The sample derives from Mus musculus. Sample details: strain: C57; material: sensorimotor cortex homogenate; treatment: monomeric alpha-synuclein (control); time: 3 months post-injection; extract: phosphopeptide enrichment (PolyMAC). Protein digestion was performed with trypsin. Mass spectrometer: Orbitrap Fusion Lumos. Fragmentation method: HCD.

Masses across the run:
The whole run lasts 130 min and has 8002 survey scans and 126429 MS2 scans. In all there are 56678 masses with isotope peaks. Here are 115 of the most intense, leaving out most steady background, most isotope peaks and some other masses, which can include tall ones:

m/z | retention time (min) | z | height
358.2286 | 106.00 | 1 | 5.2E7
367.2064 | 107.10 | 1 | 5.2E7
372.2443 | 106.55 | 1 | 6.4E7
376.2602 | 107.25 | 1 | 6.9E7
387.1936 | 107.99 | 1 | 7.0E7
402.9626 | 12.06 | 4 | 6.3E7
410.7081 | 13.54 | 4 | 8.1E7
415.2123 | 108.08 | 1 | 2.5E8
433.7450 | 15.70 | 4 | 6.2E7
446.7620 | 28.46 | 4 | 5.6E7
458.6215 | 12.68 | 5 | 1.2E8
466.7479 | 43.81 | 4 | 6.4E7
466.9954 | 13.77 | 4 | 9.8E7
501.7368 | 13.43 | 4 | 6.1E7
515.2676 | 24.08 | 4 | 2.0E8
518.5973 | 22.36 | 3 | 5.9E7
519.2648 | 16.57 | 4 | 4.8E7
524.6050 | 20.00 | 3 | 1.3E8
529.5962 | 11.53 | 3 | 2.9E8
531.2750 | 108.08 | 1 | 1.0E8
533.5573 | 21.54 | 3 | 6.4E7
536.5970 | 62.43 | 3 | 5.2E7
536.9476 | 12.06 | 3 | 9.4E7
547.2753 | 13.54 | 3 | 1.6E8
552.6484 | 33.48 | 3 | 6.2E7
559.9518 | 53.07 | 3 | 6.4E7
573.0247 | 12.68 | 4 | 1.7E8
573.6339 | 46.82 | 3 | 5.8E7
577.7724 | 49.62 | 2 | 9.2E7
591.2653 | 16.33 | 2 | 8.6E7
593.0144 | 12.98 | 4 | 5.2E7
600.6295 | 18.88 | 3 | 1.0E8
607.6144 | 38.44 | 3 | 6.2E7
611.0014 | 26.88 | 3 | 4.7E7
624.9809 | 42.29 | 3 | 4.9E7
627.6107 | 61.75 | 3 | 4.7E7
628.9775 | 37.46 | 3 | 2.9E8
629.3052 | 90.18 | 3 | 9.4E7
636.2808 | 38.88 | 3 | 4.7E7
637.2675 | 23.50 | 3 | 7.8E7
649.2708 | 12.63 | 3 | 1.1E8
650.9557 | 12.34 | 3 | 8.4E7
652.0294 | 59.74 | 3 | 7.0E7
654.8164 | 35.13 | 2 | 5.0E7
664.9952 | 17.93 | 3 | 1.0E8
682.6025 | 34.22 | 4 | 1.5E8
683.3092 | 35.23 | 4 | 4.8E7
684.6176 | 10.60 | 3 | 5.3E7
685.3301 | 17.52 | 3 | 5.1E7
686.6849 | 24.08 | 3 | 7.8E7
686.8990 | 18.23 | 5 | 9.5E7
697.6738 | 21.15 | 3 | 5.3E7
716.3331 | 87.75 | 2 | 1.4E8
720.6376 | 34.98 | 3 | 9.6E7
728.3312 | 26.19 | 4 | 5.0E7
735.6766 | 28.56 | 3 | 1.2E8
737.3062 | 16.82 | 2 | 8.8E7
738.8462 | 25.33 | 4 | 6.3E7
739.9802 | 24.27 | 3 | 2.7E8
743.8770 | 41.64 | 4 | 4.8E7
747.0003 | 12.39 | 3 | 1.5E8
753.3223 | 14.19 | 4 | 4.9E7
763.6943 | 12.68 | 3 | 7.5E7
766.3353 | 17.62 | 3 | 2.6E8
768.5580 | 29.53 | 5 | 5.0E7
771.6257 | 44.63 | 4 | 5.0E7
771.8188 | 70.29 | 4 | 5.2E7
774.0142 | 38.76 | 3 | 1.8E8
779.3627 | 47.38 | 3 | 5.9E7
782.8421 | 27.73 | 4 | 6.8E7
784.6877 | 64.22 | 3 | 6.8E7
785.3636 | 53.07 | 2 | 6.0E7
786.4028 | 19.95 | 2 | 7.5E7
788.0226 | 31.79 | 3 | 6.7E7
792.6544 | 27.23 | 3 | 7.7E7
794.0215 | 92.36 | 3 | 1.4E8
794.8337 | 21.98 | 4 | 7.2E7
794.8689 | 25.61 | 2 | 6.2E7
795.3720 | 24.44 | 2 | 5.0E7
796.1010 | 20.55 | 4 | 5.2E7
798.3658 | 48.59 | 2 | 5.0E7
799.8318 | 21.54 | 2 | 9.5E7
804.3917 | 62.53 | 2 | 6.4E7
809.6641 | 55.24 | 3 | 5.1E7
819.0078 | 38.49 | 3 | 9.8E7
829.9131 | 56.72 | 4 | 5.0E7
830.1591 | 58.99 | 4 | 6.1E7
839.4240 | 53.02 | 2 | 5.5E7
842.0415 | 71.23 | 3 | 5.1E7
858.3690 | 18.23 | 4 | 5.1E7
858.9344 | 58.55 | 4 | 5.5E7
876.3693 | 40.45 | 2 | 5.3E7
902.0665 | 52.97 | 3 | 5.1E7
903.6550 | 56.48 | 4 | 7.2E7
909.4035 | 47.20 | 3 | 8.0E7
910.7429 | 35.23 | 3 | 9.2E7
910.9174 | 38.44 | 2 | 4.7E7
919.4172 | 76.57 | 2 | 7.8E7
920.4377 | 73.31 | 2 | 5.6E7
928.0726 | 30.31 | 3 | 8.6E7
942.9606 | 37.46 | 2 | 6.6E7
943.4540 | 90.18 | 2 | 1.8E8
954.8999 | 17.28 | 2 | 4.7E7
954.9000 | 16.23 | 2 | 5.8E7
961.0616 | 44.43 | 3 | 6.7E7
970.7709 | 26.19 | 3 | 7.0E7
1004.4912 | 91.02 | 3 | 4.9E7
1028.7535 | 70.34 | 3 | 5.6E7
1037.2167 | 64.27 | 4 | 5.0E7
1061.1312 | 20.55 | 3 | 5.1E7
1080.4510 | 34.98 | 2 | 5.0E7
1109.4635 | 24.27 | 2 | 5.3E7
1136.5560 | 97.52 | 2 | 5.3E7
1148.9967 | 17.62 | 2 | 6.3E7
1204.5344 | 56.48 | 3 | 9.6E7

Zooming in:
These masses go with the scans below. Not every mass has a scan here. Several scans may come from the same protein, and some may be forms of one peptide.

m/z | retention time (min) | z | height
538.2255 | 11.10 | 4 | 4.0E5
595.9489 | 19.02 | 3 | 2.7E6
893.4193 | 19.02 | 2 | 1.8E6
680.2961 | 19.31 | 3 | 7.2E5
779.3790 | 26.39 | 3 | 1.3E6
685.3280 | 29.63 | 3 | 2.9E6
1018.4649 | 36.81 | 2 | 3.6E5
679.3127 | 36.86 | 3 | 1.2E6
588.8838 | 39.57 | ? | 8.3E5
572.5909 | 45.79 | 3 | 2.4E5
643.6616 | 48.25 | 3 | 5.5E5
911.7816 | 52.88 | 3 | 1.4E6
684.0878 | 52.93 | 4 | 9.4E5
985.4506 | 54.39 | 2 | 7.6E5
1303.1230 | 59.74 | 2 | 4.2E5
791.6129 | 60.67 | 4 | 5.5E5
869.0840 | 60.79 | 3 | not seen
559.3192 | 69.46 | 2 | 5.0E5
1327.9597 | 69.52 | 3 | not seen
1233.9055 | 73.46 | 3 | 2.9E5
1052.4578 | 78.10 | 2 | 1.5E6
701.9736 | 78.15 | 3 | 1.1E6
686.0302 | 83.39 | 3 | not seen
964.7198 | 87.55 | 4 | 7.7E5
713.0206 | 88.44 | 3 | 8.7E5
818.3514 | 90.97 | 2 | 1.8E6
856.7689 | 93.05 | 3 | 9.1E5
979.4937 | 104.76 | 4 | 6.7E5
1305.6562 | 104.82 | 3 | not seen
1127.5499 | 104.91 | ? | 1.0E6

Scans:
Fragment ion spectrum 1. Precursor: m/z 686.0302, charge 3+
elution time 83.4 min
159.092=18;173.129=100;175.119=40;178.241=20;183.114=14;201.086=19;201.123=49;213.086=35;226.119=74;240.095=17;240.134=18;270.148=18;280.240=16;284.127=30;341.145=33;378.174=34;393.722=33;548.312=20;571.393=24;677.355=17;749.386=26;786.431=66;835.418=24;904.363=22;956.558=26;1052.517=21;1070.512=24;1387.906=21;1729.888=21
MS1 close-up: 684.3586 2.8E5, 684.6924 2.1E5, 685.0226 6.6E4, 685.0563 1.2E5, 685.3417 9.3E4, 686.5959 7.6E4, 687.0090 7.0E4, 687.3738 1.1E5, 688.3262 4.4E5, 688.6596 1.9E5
Leading candidate: SLSLGGHVGFDSLPDQLVSK [tentative, 60%]
From: Septin-8 (Septin8, Q8CHH9), if the peptide is right
Fragment annotation:
786.431: y7
393.722: y7++
201.123: b2
1070.512: b11
183.114: b2-H2O
270.148: b3-H2O
1052.517: b11-H2O
173.129: a2
341.145: int PDQ

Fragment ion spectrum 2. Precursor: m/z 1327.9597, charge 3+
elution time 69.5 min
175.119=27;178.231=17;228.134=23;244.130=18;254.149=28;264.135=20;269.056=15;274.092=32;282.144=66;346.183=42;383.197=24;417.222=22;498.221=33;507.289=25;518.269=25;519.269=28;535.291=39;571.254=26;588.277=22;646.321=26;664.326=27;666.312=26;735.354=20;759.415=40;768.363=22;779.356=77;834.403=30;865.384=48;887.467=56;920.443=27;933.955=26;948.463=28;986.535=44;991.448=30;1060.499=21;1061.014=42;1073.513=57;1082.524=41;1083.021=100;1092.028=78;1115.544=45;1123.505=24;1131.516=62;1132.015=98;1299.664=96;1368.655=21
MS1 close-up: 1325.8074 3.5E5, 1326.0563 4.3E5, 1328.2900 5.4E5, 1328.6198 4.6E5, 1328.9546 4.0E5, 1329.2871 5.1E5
Leading candidate: QYLNSPPSPGVEDPAPAPPSPGVC[Carbamidomethyl]TS[Phospho]PSEVQLQTAGGGR [leaning, 75%]; alternatively QYLNSPPSPGVEDPAPAPPSPGVC[Carbamidomethyl]T[Phospho]SPSEVQLQTAGGGR [doubtful, 10%]; alternatively QYLNSPPSPGVEDPAPAPPS[Phospho]PGVC[Carbamidomethyl]TSPSEVQLQTAGGGR [doubtful, 5%]
Positional isomers that this scan does not fully resolve.
From: Ankyrin repeat domain 34A (Ankrd34a, B2RW11)
Fragment annotation, taking the likeliest candidate:
175.119: y1
346.183: y4
417.222: y5
518.269: y6
646.321: y7
759.415: y8
887.467: y9
986.535: y10
1299.664: y13
1131.516: y22++
1082.524: y22-H3PO4++
588.277: b5-H2O
264.135: a2
254.149: int PGV
282.144: int SPP
498.221: int PGVED
535.291: int PPSPGV
1083.021: y22-H3PO4++ 13C
1132.015: y22++ 13C

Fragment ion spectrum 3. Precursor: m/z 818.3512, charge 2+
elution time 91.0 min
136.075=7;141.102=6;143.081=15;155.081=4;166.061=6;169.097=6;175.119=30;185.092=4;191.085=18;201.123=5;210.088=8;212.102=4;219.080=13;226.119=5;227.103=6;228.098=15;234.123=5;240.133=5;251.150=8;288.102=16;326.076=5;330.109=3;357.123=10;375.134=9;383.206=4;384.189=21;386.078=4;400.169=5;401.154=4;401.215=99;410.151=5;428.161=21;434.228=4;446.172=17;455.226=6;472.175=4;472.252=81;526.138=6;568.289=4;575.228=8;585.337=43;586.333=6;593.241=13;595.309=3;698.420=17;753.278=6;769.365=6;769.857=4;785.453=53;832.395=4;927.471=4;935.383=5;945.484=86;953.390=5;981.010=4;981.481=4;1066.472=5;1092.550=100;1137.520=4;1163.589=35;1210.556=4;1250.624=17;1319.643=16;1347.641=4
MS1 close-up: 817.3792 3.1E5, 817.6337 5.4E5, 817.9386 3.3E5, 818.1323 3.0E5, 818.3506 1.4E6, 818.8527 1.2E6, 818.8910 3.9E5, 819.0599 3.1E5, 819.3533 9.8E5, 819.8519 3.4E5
Leading candidate: SMS[Phospho]SAFC[Carbamidomethyl]SLLAPER [confident, 98%]
From: Ras and Rab interactor 1 (Rin1, Q921Q7)
Fragment annotation:
175.119: y1
401.215: y3
472.252: y4
585.337: y5
698.420: y6
785.453: y7
945.484: y8
1092.550: y9
1163.589: y10
1250.624: y11
219.080: b2
386.078: b3
383.206: y3-H2O
384.189: y3-NH3
455.226: y4-NH3
927.471: y8-H2O
1319.643: y12-H3PO4
288.102: b3-H3PO4
375.134: b4-H3PO4
446.172: b5-H3PO4
526.138: b5-H2O
593.241: b6-H3PO4
953.390: b9-H3PO4
1066.472: b10-H3PO4
191.085: a2
769.365: p-H3PO4++
141.102: int AP-CO
169.097: int AP
201.123: int SL
227.103: int PE
326.076: int S[Phospho]SA

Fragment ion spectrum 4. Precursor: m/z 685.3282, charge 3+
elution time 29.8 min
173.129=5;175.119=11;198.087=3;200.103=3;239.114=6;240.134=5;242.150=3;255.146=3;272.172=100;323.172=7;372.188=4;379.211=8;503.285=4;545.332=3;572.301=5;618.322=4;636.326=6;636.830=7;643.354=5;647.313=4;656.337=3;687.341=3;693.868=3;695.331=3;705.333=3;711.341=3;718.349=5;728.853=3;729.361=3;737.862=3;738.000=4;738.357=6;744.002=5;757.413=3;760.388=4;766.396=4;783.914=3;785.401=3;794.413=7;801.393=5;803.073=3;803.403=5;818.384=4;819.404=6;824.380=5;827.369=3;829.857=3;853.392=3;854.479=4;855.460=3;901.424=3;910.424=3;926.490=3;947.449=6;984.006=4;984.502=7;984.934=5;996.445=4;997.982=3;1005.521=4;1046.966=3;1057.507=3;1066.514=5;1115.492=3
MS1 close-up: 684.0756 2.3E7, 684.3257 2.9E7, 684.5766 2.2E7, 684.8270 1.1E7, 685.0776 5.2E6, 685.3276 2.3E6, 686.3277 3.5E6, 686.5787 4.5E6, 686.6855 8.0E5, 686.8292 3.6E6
Leading candidate: IQQM[Oxidation]QRAETRAS[Phospho]TNAPR [tentative, 40%]; alternatively IQQM[Oxidation]QRAETRAST[Phospho]NAPR [doubtful, 30%]; alternatively IQQM[Oxidation]QRAET[Phospho]RASTNAPR [doubtful, 15%]
Positional isomers that this scan does not fully resolve.
From: Pleckstrin homology domain-containing family G member 2 (Plekhg2, Q6KAU7)
Fragment annotation, taking the likeliest candidate:
175.119: y1
272.172: y2
705.333: y12++
242.150: b2
801.393: b6
255.146: y2-NH3
656.337: b11-H2O++

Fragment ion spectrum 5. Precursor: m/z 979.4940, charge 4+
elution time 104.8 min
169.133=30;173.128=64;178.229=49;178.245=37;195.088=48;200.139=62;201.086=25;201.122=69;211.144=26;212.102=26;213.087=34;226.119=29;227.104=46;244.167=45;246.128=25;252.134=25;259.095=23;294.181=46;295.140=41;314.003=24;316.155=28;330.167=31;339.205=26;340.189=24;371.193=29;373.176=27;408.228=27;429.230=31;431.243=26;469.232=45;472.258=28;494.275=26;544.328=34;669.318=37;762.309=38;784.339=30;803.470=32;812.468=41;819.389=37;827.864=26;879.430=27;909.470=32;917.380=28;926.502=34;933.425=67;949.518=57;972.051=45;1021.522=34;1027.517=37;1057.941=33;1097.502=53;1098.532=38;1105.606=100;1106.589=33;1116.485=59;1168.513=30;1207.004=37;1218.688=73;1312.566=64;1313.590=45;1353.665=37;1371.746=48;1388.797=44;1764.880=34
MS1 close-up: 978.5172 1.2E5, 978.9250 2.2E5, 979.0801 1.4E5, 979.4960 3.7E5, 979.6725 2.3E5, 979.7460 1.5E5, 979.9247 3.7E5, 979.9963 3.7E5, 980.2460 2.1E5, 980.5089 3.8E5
Leading candidate: VTLDPELEEALASASDTELY[Phospho]DLAAVLGVHNLLNNPK [tentative, 60%]; alternatively VTLDPELEEALAS[Phospho]ASDTELYDLAAVLGVHNLLNNPK [doubtful, 15%]; alternatively VTLDPELEEALASAS[Phospho]DTELYDLAAVLGVHNLLNNPK [doubtful, 10%]; alternatively VTLDPELEEALASASDT[Phospho]ELYDLAAVLGVHNLLNNPK [doubtful, 5%]
Positional isomers that this scan does not fully resolve.
From: Tropomodulin-2 (Tmod2, Q9JKK7)
Fragment annotation, taking the likeliest candidate:
244.167: y2
812.468: y7
949.518: y8
1105.606: y10
1218.688: y11
1388.797: y13
201.122: b2
429.230: b4
879.430: b8-H2O
173.128: a2
330.167: int TLD
371.193: int DLAA

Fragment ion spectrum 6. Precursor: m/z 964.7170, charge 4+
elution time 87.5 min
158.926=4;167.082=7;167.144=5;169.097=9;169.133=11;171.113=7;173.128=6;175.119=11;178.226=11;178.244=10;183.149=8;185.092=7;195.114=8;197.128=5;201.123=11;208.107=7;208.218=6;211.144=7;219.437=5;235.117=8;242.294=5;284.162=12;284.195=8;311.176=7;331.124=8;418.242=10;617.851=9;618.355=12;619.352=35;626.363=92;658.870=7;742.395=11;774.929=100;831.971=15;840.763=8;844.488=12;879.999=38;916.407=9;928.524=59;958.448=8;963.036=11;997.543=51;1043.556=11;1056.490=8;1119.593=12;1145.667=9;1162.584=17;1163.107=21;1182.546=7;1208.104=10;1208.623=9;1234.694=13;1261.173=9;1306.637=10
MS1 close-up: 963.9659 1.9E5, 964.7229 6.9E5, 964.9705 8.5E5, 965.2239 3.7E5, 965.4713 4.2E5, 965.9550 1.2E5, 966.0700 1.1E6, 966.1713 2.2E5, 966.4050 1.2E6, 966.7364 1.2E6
Leading candidate: GLLSQN[Deamidated]GSFGPSPVSGGEC[Carbamidomethyl]S[Phospho]PPLPAEPPGRPLSATLSR via the M+1 peak [leaning, 80%]
From: Transport and Golgi organization protein 1 homolog (Mia3, Q8BI84), if the peptide is right
Fragment annotation:
175.119: y1
844.488: y8
626.363: y12++
774.929: y15++
879.999: y17++
928.524: y18++
619.352: y18+++
1306.637: y25++
171.113: b2
284.195: b3
1234.694: y12-NH3
617.851: y12-NH3++
963.036: y19-H3PO4++
1208.104: y24-H3PO4++
167.082: int PS-H2O
169.097: int PA
169.133: int PV-CO
173.128: int LS-CO
183.149: int PL-CO
185.092: int PS
195.114: int PP
197.128: int PV
201.123: int LS
211.144: int PL
284.162: int SPV
331.124: int SQN[Deamidated]
618.355: y12-NH3++ 13C

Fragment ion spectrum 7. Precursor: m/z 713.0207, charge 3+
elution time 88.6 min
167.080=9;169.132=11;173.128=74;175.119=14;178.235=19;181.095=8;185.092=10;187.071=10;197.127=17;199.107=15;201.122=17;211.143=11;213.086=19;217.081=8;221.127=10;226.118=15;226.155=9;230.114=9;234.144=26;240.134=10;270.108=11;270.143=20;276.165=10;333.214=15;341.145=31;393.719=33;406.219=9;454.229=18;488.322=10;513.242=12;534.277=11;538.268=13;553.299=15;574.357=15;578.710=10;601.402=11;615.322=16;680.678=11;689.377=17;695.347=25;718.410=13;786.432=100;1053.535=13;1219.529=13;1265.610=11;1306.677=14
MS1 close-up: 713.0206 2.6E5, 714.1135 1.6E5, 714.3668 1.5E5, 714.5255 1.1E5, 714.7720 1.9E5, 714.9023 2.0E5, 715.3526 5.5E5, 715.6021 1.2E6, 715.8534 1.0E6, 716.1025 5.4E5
Leading candidate: SLS[Phospho]LGGHVGFDSLPDQLVSK via the M+1 peak [tentative, 60%]; alternatively SLSLGGHVGFDS[Phospho]LPDQLVSK via the M+1 peak [doubtful, 25%]
Positional isomers that this scan does not fully resolve.
From: Septin-8 (Septin8, Q8CHH9)
Fragment annotation, taking the likeliest candidate:
234.144: y2
333.214: y3
574.357: y5
689.377: y6
786.432: y7
393.719: y7++
201.122: b2
270.143: b3-H3PO4
173.128: a2
185.092: int PD-CO
211.143: int LP
213.086: int PD
341.145: int PDQ
454.229: int LPDQ
553.299: int PDQLV

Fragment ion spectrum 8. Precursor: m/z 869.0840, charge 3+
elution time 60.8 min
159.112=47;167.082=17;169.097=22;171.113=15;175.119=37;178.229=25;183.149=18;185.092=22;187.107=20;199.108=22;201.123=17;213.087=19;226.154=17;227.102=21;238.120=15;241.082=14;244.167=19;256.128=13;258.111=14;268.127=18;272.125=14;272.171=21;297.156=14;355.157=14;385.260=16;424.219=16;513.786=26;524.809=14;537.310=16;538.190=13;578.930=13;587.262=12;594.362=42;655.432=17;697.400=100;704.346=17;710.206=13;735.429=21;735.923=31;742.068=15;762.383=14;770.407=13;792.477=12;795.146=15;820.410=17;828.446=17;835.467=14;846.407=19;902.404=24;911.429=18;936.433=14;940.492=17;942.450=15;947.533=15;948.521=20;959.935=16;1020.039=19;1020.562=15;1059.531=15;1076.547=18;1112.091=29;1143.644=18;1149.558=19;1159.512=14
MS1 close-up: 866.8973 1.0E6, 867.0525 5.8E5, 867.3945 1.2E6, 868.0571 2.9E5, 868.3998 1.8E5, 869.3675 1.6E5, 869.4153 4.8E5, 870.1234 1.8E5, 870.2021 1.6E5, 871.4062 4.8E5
Leading candidate: SVYGVTDETQSQS[Phospho]PVHIPSQPIR [leaning, 75%]; alternatively SVYGVTDETQS[Phospho]QSPVHIPSQPIR [doubtful, 5%]
Positional isomers that this scan does not fully resolve.
From: Regulator of G-protein signaling 6 (Rgs6, Q9Z2H2)
Fragment annotation, taking the likeliest candidate:
175.119: y1
385.260: y3
697.400: y6
947.533: y8
1143.644: y10
942.450: y16++
187.107: b2
1159.512: b21++
792.477: y7-H2O
169.097: b2-H2O
159.112: a2

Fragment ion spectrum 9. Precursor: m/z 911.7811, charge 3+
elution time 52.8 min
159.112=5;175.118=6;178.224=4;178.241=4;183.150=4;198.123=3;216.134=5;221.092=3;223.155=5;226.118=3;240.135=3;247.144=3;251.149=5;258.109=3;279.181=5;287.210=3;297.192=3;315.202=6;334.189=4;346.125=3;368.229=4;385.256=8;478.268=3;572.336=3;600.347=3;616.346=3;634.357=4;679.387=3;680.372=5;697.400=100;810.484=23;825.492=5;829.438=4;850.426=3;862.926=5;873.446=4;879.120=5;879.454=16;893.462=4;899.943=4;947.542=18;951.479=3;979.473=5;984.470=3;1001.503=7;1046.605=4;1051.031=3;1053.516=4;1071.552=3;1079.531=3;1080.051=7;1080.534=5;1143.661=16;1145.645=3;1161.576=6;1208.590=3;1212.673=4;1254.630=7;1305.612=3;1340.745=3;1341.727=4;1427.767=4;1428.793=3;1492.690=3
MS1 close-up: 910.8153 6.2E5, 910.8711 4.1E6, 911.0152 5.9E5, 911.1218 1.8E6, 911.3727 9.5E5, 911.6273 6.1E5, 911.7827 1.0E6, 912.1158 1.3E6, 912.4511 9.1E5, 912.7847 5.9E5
Leading candidate: KSVYGVTDETQSQS[Phospho]PVHIPSQPIR [fairly confident, 85%]; alternatively KSVYGVTDETQS[Phospho]QSPVHIPSQPIR [doubtful, 15%]
Positional isomers that this scan does not fully resolve.
From: Regulator of G-protein signaling 6 (Rgs6, Q9Z2H2)
Fragment annotation, taking the likeliest candidate:
175.118: y1
385.256: y3
600.347: y5
697.400: y6
810.484: y7
947.542: y8
1046.605: y9
1143.661: y10
572.336: y10++
216.134: b2
315.202: b3
478.268: b4
634.357: b6
850.426: b8
979.473: b9
1208.590: b11
368.229: y3-NH3
679.387: y6-H2O
680.372: y6-NH3
1212.673: y11-H3PO4
1340.745: y12-H3PO4
1427.767: y13-H3PO4
893.462: y16-H3PO4++
1001.503: y18-H3PO4++
1051.031: y19-H3PO4++
198.123: b2-H2O
297.192: b3-H2O
616.346: b6-H2O
1492.690: b14-H3PO4
287.210: a3
951.479: a9
879.120: p-H3PO4+++
221.092: int YG
223.155: int HI-CO
226.118: int QP
251.149: int HI
334.189: int PVH
346.125: int TDE

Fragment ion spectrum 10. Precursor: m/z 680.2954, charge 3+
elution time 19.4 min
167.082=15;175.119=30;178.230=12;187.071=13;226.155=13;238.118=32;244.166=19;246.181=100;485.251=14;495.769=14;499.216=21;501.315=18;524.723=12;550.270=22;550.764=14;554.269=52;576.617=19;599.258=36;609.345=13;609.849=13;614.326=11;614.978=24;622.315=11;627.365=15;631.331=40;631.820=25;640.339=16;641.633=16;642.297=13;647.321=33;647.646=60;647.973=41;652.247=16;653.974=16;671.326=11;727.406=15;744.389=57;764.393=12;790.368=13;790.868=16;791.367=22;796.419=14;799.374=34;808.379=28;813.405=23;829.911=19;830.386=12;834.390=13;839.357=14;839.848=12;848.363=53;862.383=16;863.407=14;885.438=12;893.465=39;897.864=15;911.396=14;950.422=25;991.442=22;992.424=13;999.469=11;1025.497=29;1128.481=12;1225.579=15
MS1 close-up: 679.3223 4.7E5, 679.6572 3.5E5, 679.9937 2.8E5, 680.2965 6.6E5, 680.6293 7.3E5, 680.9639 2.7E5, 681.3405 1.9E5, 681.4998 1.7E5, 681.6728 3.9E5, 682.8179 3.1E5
Leading candidate: AGEARS[Phospho]PLEHS[Phospho]PSQADVK [fairly confident, 90%]
From: Voltage-gated delayed rectifier potassium channel KCNH5 (Kcnh5, Q920E3)
Fragment annotation:
246.181: y2
744.389: y7
911.396: y8
524.723: y9++
485.251: b5
652.247: b6
862.383: b8
991.442: b9
1128.481: b10
839.848: b15++
813.405: y8-H3PO4
554.269: b6-H3PO4
764.393: b8-H3PO4
893.465: b9-H3PO4
599.258: b11-H3PO4++
848.363: b16-H3PO4++
834.390: a8
647.646: p-H3PO4+++
499.216: int PSQAD

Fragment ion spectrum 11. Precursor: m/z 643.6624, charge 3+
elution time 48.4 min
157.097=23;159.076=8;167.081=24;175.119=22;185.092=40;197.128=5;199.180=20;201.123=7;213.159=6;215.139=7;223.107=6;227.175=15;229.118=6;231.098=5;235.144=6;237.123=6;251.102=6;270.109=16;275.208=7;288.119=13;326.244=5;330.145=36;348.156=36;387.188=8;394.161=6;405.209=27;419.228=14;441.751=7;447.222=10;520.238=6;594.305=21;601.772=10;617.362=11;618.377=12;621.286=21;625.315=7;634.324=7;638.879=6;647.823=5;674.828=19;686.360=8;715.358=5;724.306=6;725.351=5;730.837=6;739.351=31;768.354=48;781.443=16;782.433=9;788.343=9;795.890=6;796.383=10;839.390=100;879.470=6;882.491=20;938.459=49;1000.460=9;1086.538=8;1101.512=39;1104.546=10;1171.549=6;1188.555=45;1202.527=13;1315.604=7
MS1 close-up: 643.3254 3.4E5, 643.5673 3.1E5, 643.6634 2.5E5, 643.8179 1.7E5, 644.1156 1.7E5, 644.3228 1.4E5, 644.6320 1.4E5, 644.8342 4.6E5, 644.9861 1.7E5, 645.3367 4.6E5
Leading candidate: GTEVIIITTDTS[Phospho]PSGTKK via the M+1 peak [tentative, 40%]; alternatively GTEVIIITTDT[Phospho]SPSGTKK via the M+1 peak [doubtful, 10%]; alternatively GTEVIIITT[Phospho]DTSPSGTKK via the M+1 peak [doubtful, 10%]; alternatively GTEVIIIT[Phospho]TDTSPSGTKK via the M+1 peak [doubtful, 5%]
Positional isomers that this scan does not fully resolve.
From: Ankyrin repeat domain 34A (Ankrd34a, B2RW11), if the peptide is right
Fragment annotation, taking the likeliest candidate:
275.208: y2
617.362: y6
1202.527: y11
601.772: y11++
1315.604: y12
159.076: b2
288.119: b3
387.188: b4
1104.546: y11-H3PO4
270.109: b3-H2O

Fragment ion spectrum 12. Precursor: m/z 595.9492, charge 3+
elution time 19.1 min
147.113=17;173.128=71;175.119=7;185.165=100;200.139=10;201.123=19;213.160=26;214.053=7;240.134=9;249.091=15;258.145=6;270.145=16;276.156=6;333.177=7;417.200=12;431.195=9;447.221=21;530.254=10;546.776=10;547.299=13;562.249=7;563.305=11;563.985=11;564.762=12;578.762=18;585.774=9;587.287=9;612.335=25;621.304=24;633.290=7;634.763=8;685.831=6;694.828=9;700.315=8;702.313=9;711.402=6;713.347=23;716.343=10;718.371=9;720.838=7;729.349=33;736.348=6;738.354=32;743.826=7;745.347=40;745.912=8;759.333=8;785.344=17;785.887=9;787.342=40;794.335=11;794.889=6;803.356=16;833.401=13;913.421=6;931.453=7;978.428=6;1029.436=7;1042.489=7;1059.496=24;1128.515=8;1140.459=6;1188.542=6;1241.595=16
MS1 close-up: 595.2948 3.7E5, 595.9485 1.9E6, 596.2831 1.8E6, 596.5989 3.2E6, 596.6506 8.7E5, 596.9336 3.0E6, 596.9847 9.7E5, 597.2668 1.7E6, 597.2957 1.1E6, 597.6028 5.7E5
Leading candidate: VISSIEQKTS[Phospho]ADGNEK [fairly confident, 85%]; alternatively VISSIEQKT[Phospho]SADGNEK [doubtful, 15%]
Positional isomers that this scan does not fully resolve.
From: 14-3-3 protein gamma (Ywhag, P61982)
Fragment annotation, taking the likeliest candidate:
147.113: y1
276.156: y2
447.221: y4
562.249: y5
633.290: y6
1029.436: y9
700.315: y12++
743.826: y13++
787.342: y14++
213.160: b2
258.145: y2-H2O
702.313: y7-H3PO4
803.356: y8-H3PO4
931.453: y9-H3PO4
1059.496: y10-H3PO4
1140.459: y10-NH3
530.254: y10-H3PO4++
1188.542: y11-H3PO4
634.763: y11-H2O++
694.828: y13-H3PO4++
738.354: y14-H3PO4++
794.889: y15-H3PO4++
185.165: a2
173.128: int IS-CO
201.123: int IS
417.200: int SSIE

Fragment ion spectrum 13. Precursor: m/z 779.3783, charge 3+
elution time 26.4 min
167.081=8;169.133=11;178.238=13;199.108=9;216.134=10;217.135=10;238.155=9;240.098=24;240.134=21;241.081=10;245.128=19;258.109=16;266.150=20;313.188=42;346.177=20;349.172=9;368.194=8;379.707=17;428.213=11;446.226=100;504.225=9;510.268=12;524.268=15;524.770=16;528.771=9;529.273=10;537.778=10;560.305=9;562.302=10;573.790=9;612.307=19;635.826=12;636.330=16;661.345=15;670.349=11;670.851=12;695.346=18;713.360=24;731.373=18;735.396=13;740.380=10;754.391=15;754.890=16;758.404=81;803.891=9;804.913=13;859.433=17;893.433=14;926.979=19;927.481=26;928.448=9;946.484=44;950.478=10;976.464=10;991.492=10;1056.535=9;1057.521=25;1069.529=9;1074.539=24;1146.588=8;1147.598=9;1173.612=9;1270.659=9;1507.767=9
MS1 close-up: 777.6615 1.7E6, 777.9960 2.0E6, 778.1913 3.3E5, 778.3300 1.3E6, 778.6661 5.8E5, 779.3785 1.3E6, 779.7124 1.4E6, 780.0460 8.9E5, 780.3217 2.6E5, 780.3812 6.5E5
Leading candidate: EQKPFTPAS[Phospho]PVQSTPSKPSDK [confident, 99%]
From: Calpastatin (Cast, P51125)
Fragment annotation:
349.172: y3
446.226: y4
661.345: y6
758.404: y7
379.707: y7++
946.484: y9
1074.539: y10
537.778: y10++
1173.612: y11
1270.659: y12
258.109: b2
731.373: b6
428.213: y4-H2O
1056.535: y10-H2O
1057.521: y10-NH3
528.771: y10-H2O++
670.349: y13-H3PO4++
1507.767: y15-H3PO4
754.391: y15-H3PO4++
804.913: y16-H3PO4++
926.979: y18-H3PO4++
240.098: b2-H2O
241.081: b2-NH3
368.194: b3-H2O
713.360: b6-H2O
199.108: int TP
216.134: int SK
217.135: int PF-CO
245.128: int PF
313.188: int PSK
346.177: int PFT
529.273: y10-H2O++ 13C
670.851: y13-H3PO4++ 13C
754.890: y15-H3PO4++ 13C
927.481: y18-H3PO4++ 13C

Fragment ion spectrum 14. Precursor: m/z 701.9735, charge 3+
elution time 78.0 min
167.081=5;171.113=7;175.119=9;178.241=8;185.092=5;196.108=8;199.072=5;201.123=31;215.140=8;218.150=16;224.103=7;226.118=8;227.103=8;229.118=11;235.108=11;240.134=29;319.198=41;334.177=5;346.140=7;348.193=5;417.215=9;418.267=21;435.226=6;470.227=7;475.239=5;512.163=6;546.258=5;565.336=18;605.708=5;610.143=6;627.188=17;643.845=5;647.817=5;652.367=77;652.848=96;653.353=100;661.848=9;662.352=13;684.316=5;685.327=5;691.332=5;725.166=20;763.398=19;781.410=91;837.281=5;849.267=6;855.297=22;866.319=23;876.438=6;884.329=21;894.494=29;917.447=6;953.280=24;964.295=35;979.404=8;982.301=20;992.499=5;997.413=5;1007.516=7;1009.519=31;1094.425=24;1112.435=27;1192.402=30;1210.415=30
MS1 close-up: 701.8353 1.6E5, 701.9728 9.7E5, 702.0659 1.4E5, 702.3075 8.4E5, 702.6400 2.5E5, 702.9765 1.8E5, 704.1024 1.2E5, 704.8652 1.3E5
Leading candidate: EKPDS[Phospho]DDDLDIESFVTAK [confident, 99%]
From: Leucine zipper protein 1 (Luzp1, Q8R4U7)
Fragment annotation:
218.150: y2
319.198: y3
418.267: y4
565.336: y5
652.367: y6
781.410: y7
894.494: y8
1009.519: y9
470.227: b4
982.301: b8
1210.415: b10
605.708: b10++
979.404: b17++
201.123: y2-NH3
763.398: y7-H2O
992.499: y9-NH3
240.134: b2-H2O
227.103: b4-NH3++
849.267: b7-H2O
884.329: b8-H3PO4
964.295: b8-H2O
997.413: b9-H3PO4
1112.435: b10-H3PO4
1192.402: b10-H2O
229.118: int DL
235.108: int SF
334.177: int SFV
348.193: int FVT
435.226: int SFVT
610.143: int PDS[Phospho]DD
725.166: int PDS[Phospho]DDD

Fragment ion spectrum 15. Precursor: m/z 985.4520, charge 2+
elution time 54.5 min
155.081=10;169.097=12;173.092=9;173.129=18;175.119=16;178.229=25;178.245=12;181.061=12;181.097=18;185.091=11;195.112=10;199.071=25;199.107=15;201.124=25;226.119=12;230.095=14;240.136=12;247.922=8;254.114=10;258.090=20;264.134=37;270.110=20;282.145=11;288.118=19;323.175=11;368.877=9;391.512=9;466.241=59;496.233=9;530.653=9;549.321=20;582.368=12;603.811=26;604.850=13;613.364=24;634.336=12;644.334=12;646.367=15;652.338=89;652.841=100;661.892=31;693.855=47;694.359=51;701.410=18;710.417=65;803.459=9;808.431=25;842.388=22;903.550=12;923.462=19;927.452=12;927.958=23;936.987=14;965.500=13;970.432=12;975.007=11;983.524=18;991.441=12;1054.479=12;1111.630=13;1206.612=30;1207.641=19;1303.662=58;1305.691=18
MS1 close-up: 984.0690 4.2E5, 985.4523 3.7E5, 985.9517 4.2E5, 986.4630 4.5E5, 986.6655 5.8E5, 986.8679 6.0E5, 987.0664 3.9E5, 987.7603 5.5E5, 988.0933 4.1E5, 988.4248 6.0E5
Leading candidate: [Acetyl]-SSAPTT[Phospho]PPSVDKVDGFSR [fairly confident, 90%]
From: Serine/threonine-protein phosphatase 2A 56 kDa regulatory subunit epsilon isoform (Ppp2r5e, Q61151)
Fragment annotation:
175.119: y1
466.241: y4
808.431: y7
923.462: y8
1206.612: y11
603.811: y11++
1303.662: y12
652.338: y12++
288.118: b3
693.855: y13-H3PO4++
199.071: b2-H2O
270.110: b3-H2O
264.134: int PPS-H2O
282.145: int PPS
652.841: y12++ 13C
694.359: y13-H3PO4++ 13C

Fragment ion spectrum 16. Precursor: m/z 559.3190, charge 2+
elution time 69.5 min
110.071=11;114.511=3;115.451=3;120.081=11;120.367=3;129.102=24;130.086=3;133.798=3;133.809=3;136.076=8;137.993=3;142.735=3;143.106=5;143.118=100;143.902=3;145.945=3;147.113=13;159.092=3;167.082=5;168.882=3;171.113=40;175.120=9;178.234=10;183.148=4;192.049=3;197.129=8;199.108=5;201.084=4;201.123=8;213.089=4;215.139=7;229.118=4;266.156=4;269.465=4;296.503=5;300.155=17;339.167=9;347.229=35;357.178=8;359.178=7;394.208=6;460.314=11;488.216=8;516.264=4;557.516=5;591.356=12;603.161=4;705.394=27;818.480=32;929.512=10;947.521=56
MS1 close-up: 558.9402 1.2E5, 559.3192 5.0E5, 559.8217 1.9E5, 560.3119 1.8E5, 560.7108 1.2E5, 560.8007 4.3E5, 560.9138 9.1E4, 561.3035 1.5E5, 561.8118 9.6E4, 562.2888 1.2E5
Leading candidate: AVELNMISLK [confident, 99%]
From: Phosphoserine aminotransferase (Psat1, Q99K85)
Fragment annotation:
147.113: y1
347.229: y3
460.314: y4
591.356: y5
705.394: y6
818.480: y7
947.521: y8
171.113: b2
300.155: b3
129.102: y1-H2O
130.086: y1-NH3
929.512: y8-H2O
143.118: a2
201.123: int IS
229.118: int VE
339.167: int ELN-H2O
357.178: int ELN
359.178: int LNM
488.216: int ELNM

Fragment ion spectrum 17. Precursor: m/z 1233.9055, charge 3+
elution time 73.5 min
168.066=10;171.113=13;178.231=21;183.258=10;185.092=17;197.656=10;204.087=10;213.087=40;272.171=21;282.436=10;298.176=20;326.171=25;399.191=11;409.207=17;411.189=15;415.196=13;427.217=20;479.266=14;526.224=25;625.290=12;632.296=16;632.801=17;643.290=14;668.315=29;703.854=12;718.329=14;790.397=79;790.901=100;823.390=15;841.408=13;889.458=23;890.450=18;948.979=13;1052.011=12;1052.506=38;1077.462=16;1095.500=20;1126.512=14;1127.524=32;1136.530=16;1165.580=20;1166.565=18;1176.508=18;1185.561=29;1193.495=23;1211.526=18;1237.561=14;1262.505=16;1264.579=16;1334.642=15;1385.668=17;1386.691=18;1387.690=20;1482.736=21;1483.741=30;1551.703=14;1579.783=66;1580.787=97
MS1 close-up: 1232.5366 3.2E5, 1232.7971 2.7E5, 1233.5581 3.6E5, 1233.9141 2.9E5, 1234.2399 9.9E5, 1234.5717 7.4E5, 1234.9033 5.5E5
Leading candidate: SPSANS[Phospho]PQSSAVSPTPDITSEPPGYIYSSNFHAVK [tentative, 60%]; alternatively SPS[Phospho]ANSPQSSAVSPTPDITSEPPGYIYSSNFHAVK [doubtful, 10%]; alternatively S[Phospho]PSANSPQSSAVSPTPDITSEPPGYIYSSNFHAVK [doubtful, 5%]
Positional isomers that this scan does not fully resolve.
From: Sorbin and SH3 domain-containing protein 1 (Sorbs1, Q62417), if the peptide is right
Fragment annotation, taking the likeliest candidate:
889.458: y8
1052.506: y9
1165.580: y10
1385.668: y12
1482.736: y13
1579.783: y14
790.397: y14++
185.092: b2
1193.495: b12
526.224: b6-H3PO4
1095.500: b12-H3PO4
1262.505: b13-H2O
326.171: int PDI
411.189: int PTPD
415.196: int PPGY
427.217: int TPDI
643.290: int PDITSE
790.901: y14++ 13C
1483.741: y13 13C
1580.787: y14 13C

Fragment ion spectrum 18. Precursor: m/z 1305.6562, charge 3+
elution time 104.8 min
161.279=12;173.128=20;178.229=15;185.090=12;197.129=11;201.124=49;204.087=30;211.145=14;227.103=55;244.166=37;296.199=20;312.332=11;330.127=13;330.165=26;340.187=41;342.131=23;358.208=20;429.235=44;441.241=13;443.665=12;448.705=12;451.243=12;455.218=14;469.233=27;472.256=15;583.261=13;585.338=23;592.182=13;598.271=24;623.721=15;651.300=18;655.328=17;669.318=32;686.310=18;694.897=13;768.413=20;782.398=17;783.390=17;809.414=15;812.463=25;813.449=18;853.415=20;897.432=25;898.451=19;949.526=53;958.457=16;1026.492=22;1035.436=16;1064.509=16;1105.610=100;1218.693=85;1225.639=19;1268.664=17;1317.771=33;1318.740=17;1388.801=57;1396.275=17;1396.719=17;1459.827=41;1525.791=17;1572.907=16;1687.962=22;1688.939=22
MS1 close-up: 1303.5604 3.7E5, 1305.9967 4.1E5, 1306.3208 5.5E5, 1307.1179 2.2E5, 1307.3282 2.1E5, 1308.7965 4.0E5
Leading candidate: VTLDPELEEALAS[Phospho]ASDTELYDLAAVLGVHNLLNNPK [tentative, 40%]; alternatively VTLDPELEEALASAS[Phospho]DTELYDLAAVLGVHNLLNNPK [doubtful, 35%]; alternatively VTLDPELEEALASASDT[Phospho]ELYDLAAVLGVHNLLNNPK [doubtful, 20%]
Positional isomers that this scan does not fully resolve.
From: Tropomodulin-2 (Tmod2, Q9JKK7)
Fragment annotation, taking the likeliest candidate:
244.166: y2
358.208: y3
472.256: y4
585.338: y5
812.463: y7
949.526: y8
1105.610: y10
1218.693: y11
1317.771: y12
1388.801: y13
694.897: y13++
1459.827: y14
1572.907: y15
1687.962: y16
201.124: b2
429.235: b4
655.328: b6
768.413: b7
1026.492: b9
455.218: y4-NH3
1225.639: y23-NH3++
1268.664: y24-H3PO4++
296.199: b3-H2O
173.128: a2
227.103: int PE
330.127: int EEA
330.165: int TLD
340.187: int PEL
342.131: int DPE
598.271: int PELEE

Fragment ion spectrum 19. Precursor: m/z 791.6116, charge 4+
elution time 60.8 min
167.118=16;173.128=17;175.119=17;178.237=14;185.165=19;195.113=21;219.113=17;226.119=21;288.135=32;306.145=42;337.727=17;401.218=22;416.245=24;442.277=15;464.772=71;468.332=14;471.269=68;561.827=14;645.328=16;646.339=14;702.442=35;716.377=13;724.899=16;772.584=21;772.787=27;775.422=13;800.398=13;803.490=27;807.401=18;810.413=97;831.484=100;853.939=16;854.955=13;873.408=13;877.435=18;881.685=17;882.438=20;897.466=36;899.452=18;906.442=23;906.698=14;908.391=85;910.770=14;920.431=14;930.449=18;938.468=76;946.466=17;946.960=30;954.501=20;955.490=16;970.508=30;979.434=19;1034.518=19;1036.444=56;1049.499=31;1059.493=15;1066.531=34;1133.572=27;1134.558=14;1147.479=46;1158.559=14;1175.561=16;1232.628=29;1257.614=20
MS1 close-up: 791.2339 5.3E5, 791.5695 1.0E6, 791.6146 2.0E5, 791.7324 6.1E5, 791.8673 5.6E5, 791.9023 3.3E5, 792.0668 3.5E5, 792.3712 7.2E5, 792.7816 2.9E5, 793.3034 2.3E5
Leading candidate: no confident match

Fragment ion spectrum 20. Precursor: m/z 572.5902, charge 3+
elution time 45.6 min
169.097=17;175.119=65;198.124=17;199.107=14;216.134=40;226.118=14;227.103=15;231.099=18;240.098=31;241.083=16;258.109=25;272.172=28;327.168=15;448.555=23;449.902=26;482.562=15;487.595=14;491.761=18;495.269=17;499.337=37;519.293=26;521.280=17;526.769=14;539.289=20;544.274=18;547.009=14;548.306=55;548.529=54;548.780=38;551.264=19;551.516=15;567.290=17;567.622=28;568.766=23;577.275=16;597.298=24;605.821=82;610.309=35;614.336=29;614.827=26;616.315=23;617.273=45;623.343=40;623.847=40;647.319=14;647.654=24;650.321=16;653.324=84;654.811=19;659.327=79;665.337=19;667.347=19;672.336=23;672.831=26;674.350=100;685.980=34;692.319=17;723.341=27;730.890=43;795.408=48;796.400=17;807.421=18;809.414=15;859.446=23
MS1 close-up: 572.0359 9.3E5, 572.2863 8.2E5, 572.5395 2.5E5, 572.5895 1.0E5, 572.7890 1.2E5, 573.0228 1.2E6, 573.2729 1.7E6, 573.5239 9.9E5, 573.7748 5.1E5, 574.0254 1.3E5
Leading candidate: APS[Phospho]LPAPPPSGAPGS[Phospho]PR [leaning, 70%]; alternatively APS[Phospho]LPAPPPS[Phospho]GAPGSPR [doubtful, 15%]
Positional isomers that this scan does not fully resolve.
From: Ankyrin repeat domain 34A (Ankrd34a, B2RW11)
Fragment annotation, taking the likeliest candidate:
175.119: y1
272.172: y2
169.097: b2
617.273: b6
495.269: y5-H3PO4
807.421: y9-H3PO4
519.293: b6-H3PO4

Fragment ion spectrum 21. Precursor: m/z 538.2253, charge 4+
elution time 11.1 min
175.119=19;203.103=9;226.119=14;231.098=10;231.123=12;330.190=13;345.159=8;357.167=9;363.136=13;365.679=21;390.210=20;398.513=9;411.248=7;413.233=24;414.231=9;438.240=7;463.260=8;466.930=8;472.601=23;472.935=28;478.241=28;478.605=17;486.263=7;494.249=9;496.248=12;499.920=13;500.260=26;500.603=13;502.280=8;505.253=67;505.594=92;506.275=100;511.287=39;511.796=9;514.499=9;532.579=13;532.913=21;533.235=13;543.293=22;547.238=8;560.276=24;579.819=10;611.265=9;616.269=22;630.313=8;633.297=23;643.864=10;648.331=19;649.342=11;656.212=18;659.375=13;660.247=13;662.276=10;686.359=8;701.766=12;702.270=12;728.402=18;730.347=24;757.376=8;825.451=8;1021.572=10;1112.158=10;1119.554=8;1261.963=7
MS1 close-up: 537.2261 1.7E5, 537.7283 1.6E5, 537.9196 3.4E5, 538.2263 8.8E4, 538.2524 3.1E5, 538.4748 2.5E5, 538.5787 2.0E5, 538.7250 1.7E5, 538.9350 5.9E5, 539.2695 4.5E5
Leading candidate: SSHC[Carbamidomethyl]DS[Phospho]PPRSQTPQDTNR [leaning, 65%]; alternatively S[Phospho]SHC[Carbamidomethyl]DSPPRSQTPQDTNR [doubtful, 10%]; alternatively SS[Phospho]HC[Carbamidomethyl]DSPPRSQTPQDTNR [doubtful, 10%]
Positional isomers that this scan does not fully resolve.
From: BCL2/adenovirus E1B 19 kDa protein-interacting protein 3 (Bnip3, O55003)
Fragment annotation, taking the likeliest candidate:
175.119: y1
390.210: y3
633.297: y5
730.347: y6
365.679: y6++
660.247: b11++
616.269: y5-NH3
357.167: y6-NH3++
656.212: b6-H3PO4
701.766: b12-H2O++
702.270: b12-H2O++ 13C

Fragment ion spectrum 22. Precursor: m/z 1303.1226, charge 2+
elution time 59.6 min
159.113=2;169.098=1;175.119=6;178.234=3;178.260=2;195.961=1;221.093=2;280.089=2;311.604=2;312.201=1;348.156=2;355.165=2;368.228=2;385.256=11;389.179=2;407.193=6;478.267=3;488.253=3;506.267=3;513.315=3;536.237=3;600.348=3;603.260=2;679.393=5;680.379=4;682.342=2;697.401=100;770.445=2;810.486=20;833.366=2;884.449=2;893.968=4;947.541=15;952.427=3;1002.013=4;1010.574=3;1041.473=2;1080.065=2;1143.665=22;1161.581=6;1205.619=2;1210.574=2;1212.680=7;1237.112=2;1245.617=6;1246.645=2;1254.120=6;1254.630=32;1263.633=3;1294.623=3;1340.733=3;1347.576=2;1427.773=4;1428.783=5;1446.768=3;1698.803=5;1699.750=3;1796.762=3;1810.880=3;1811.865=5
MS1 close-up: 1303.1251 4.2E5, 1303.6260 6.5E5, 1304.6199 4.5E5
Relative to scan 9, the neutral mass is about 128.09 Da lighter. Recurring here: scan 9's y1, y3, y5, y6, y7, y8 and y10. Shifted by that mass: that scan's b6 to 506.267 (b5 here).
Leading candidate: SVYGVTDETQSQS[Phospho]PVHIPSQPIR [fairly confident, 95%]
From: Regulator of G-protein signaling 6 (Rgs6, Q9Z2H2)
Fragment annotation:
175.119: y1
385.256: y3
513.315: y4
600.348: y5
697.401: y6
810.486: y7
947.541: y8
1143.665: y10
407.193: b4
506.267: b5
952.427: b9
368.228: y3-NH3
679.393: y6-H2O
680.379: y6-NH3
1212.680: y11-H3PO4
1427.773: y13-H3PO4
169.098: b2-H2O
389.179: b4-H2O
488.253: b5-H2O
833.366: b8-H2O
159.113: a2
478.267: a5
221.093: int YG
1428.783: y13-H3PO4 13C

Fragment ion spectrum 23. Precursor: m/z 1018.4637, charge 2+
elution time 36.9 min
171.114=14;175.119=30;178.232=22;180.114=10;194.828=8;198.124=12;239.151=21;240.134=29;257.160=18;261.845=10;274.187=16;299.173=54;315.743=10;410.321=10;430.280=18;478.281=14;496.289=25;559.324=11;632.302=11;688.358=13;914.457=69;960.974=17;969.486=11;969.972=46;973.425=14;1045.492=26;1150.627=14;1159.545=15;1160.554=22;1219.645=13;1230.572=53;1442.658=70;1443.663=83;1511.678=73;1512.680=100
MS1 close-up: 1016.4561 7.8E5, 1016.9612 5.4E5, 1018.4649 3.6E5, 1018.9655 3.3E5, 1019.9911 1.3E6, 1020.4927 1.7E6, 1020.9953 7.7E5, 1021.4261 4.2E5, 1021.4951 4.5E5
Leading candidate: LGQKS[Phospho]PDANMPEEEGVVR [confident, 99%]
From: CapZ-interacting protein (Rcsd1, Q3UZA1)
Fragment annotation:
175.119: y1
274.187: y2
430.280: y4
559.324: y5
688.358: y6
914.457: y8
1045.492: y9
1159.545: y10
1230.572: y11
1442.658: y13
171.114: b2
299.173: b3
257.160: y2-NH3
1511.678: y14-H3PO4
496.289: b5-H3PO4
973.425: b9-H2O
969.486: p-H3PO4++
1160.554: y10 13C
1443.663: y13 13C
1512.680: y14-H3PO4 13C

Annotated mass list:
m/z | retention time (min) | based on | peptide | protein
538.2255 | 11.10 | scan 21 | SSHC[Carbamidomethyl]DS[Phospho]PPRSQTPQDTNR (site uncertain) | Bnip3
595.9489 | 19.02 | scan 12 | VISSIEQKTS[Phospho]ADGNEK (site uncertain) | Ywhag
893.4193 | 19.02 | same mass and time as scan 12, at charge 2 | VISSIEQKTS[Phospho]ADGNEK (site uncertain) | Ywhag
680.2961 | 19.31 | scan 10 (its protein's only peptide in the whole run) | AGEARS[Phospho]PLEHS[Phospho]PSQADVK | Kcnh5 (rests on one peptide)
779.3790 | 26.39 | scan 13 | EQKPFTPAS[Phospho]PVQSTPSKPSDK | Cast
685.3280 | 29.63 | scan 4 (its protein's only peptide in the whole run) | IQQM[Oxidation]QRAETRAS[Phospho]TNAPR (site uncertain) | Plekhg2 (rests on one peptide)
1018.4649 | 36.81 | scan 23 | LGQKS[Phospho]PDANMPEEEGVVR | Rcsd1
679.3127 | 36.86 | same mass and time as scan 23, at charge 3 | LGQKS[Phospho]PDANMPEEEGVVR | Rcsd1
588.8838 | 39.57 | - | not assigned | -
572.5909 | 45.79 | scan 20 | APS[Phospho]LPAPPPSGAPGS[Phospho]PR (site uncertain) | Ankrd34a
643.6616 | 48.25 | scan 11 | GTEVIIITTDTS[Phospho]PSGTKK via the M+1 peak (only a guess) | Ankrd34a, if the peptide is right
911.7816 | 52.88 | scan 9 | KSVYGVTDETQSQS[Phospho]PVHIPSQPIR (site uncertain) | Rgs6
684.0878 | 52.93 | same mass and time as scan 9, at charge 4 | KSVYGVTDETQSQS[Phospho]PVHIPSQPIR (site uncertain) | Rgs6
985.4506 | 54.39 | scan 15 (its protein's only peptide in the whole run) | [Acetyl]-SSAPTT[Phospho]PPSVDKVDGFSR | Ppp2r5e (rests on one peptide)
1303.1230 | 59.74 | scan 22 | SVYGVTDETQSQS[Phospho]PVHIPSQPIR | Rgs6
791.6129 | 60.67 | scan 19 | not assigned | -
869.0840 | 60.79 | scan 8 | SVYGVTDETQSQS[Phospho]PVHIPSQPIR (site uncertain) | Rgs6
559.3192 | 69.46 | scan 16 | AVELNMISLK | Psat1
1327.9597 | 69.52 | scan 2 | QYLNSPPSPGVEDPAPAPPSPGVC[Carbamidomethyl]TS[Phospho]PSEVQLQTAGGGR (site uncertain) | Ankrd34a
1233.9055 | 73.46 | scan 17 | SPSANS[Phospho]PQSSAVSPTPDITSEPPGYIYSSNFHAVK (uncertain) | Sorbs1, if the peptide is right
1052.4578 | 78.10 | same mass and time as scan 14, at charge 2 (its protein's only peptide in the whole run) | EKPDS[Phospho]DDDLDIESFVTAK | Luzp1 (rests on one peptide)
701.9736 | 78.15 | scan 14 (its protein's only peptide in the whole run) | EKPDS[Phospho]DDDLDIESFVTAK | Luzp1 (rests on one peptide)
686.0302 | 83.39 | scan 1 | SLSLGGHVGFDSLPDQLVSK (uncertain) | Septin8, if the peptide is right
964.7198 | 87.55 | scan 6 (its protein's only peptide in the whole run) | GLLSQN[Deamidated]GSFGPSPVSGGEC[Carbamidomethyl]S[Phospho]PPLPAEPPGRPLSATLSR via the M+1 peak (uncertain) | Mia3, if the peptide is right (rests on one peptide)
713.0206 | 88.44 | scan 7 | SLS[Phospho]LGGHVGFDSLPDQLVSK via the M+1 peak (site uncertain) | Septin8
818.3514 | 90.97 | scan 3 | SMS[Phospho]SAFC[Carbamidomethyl]SLLAPER | Rin1
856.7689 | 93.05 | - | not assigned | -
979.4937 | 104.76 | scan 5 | VTLDPELEEALASASDTELY[Phospho]DLAAVLGVHNLLNNPK (site uncertain) | Tmod2
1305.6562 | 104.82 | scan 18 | VTLDPELEEALAS[Phospho]ASDTELYDLAAVLGVHNLLNNPK (site uncertain) | Tmod2
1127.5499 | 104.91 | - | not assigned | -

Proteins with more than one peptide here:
- Scans 2 and 20: 2 peptides of Ankyrin repeat domain 34A (Ankrd34a, B2RW11). These scans cover residues 158-196 and 446-462 of its 495 residues. Scan 11 may belong here too.
- Scans 8, 9 and 22: 2 peptides of Regulator of G-protein signaling 6 (Rgs6, Q9Z2H2). These scans cover residues 231-254 of its 472 residues.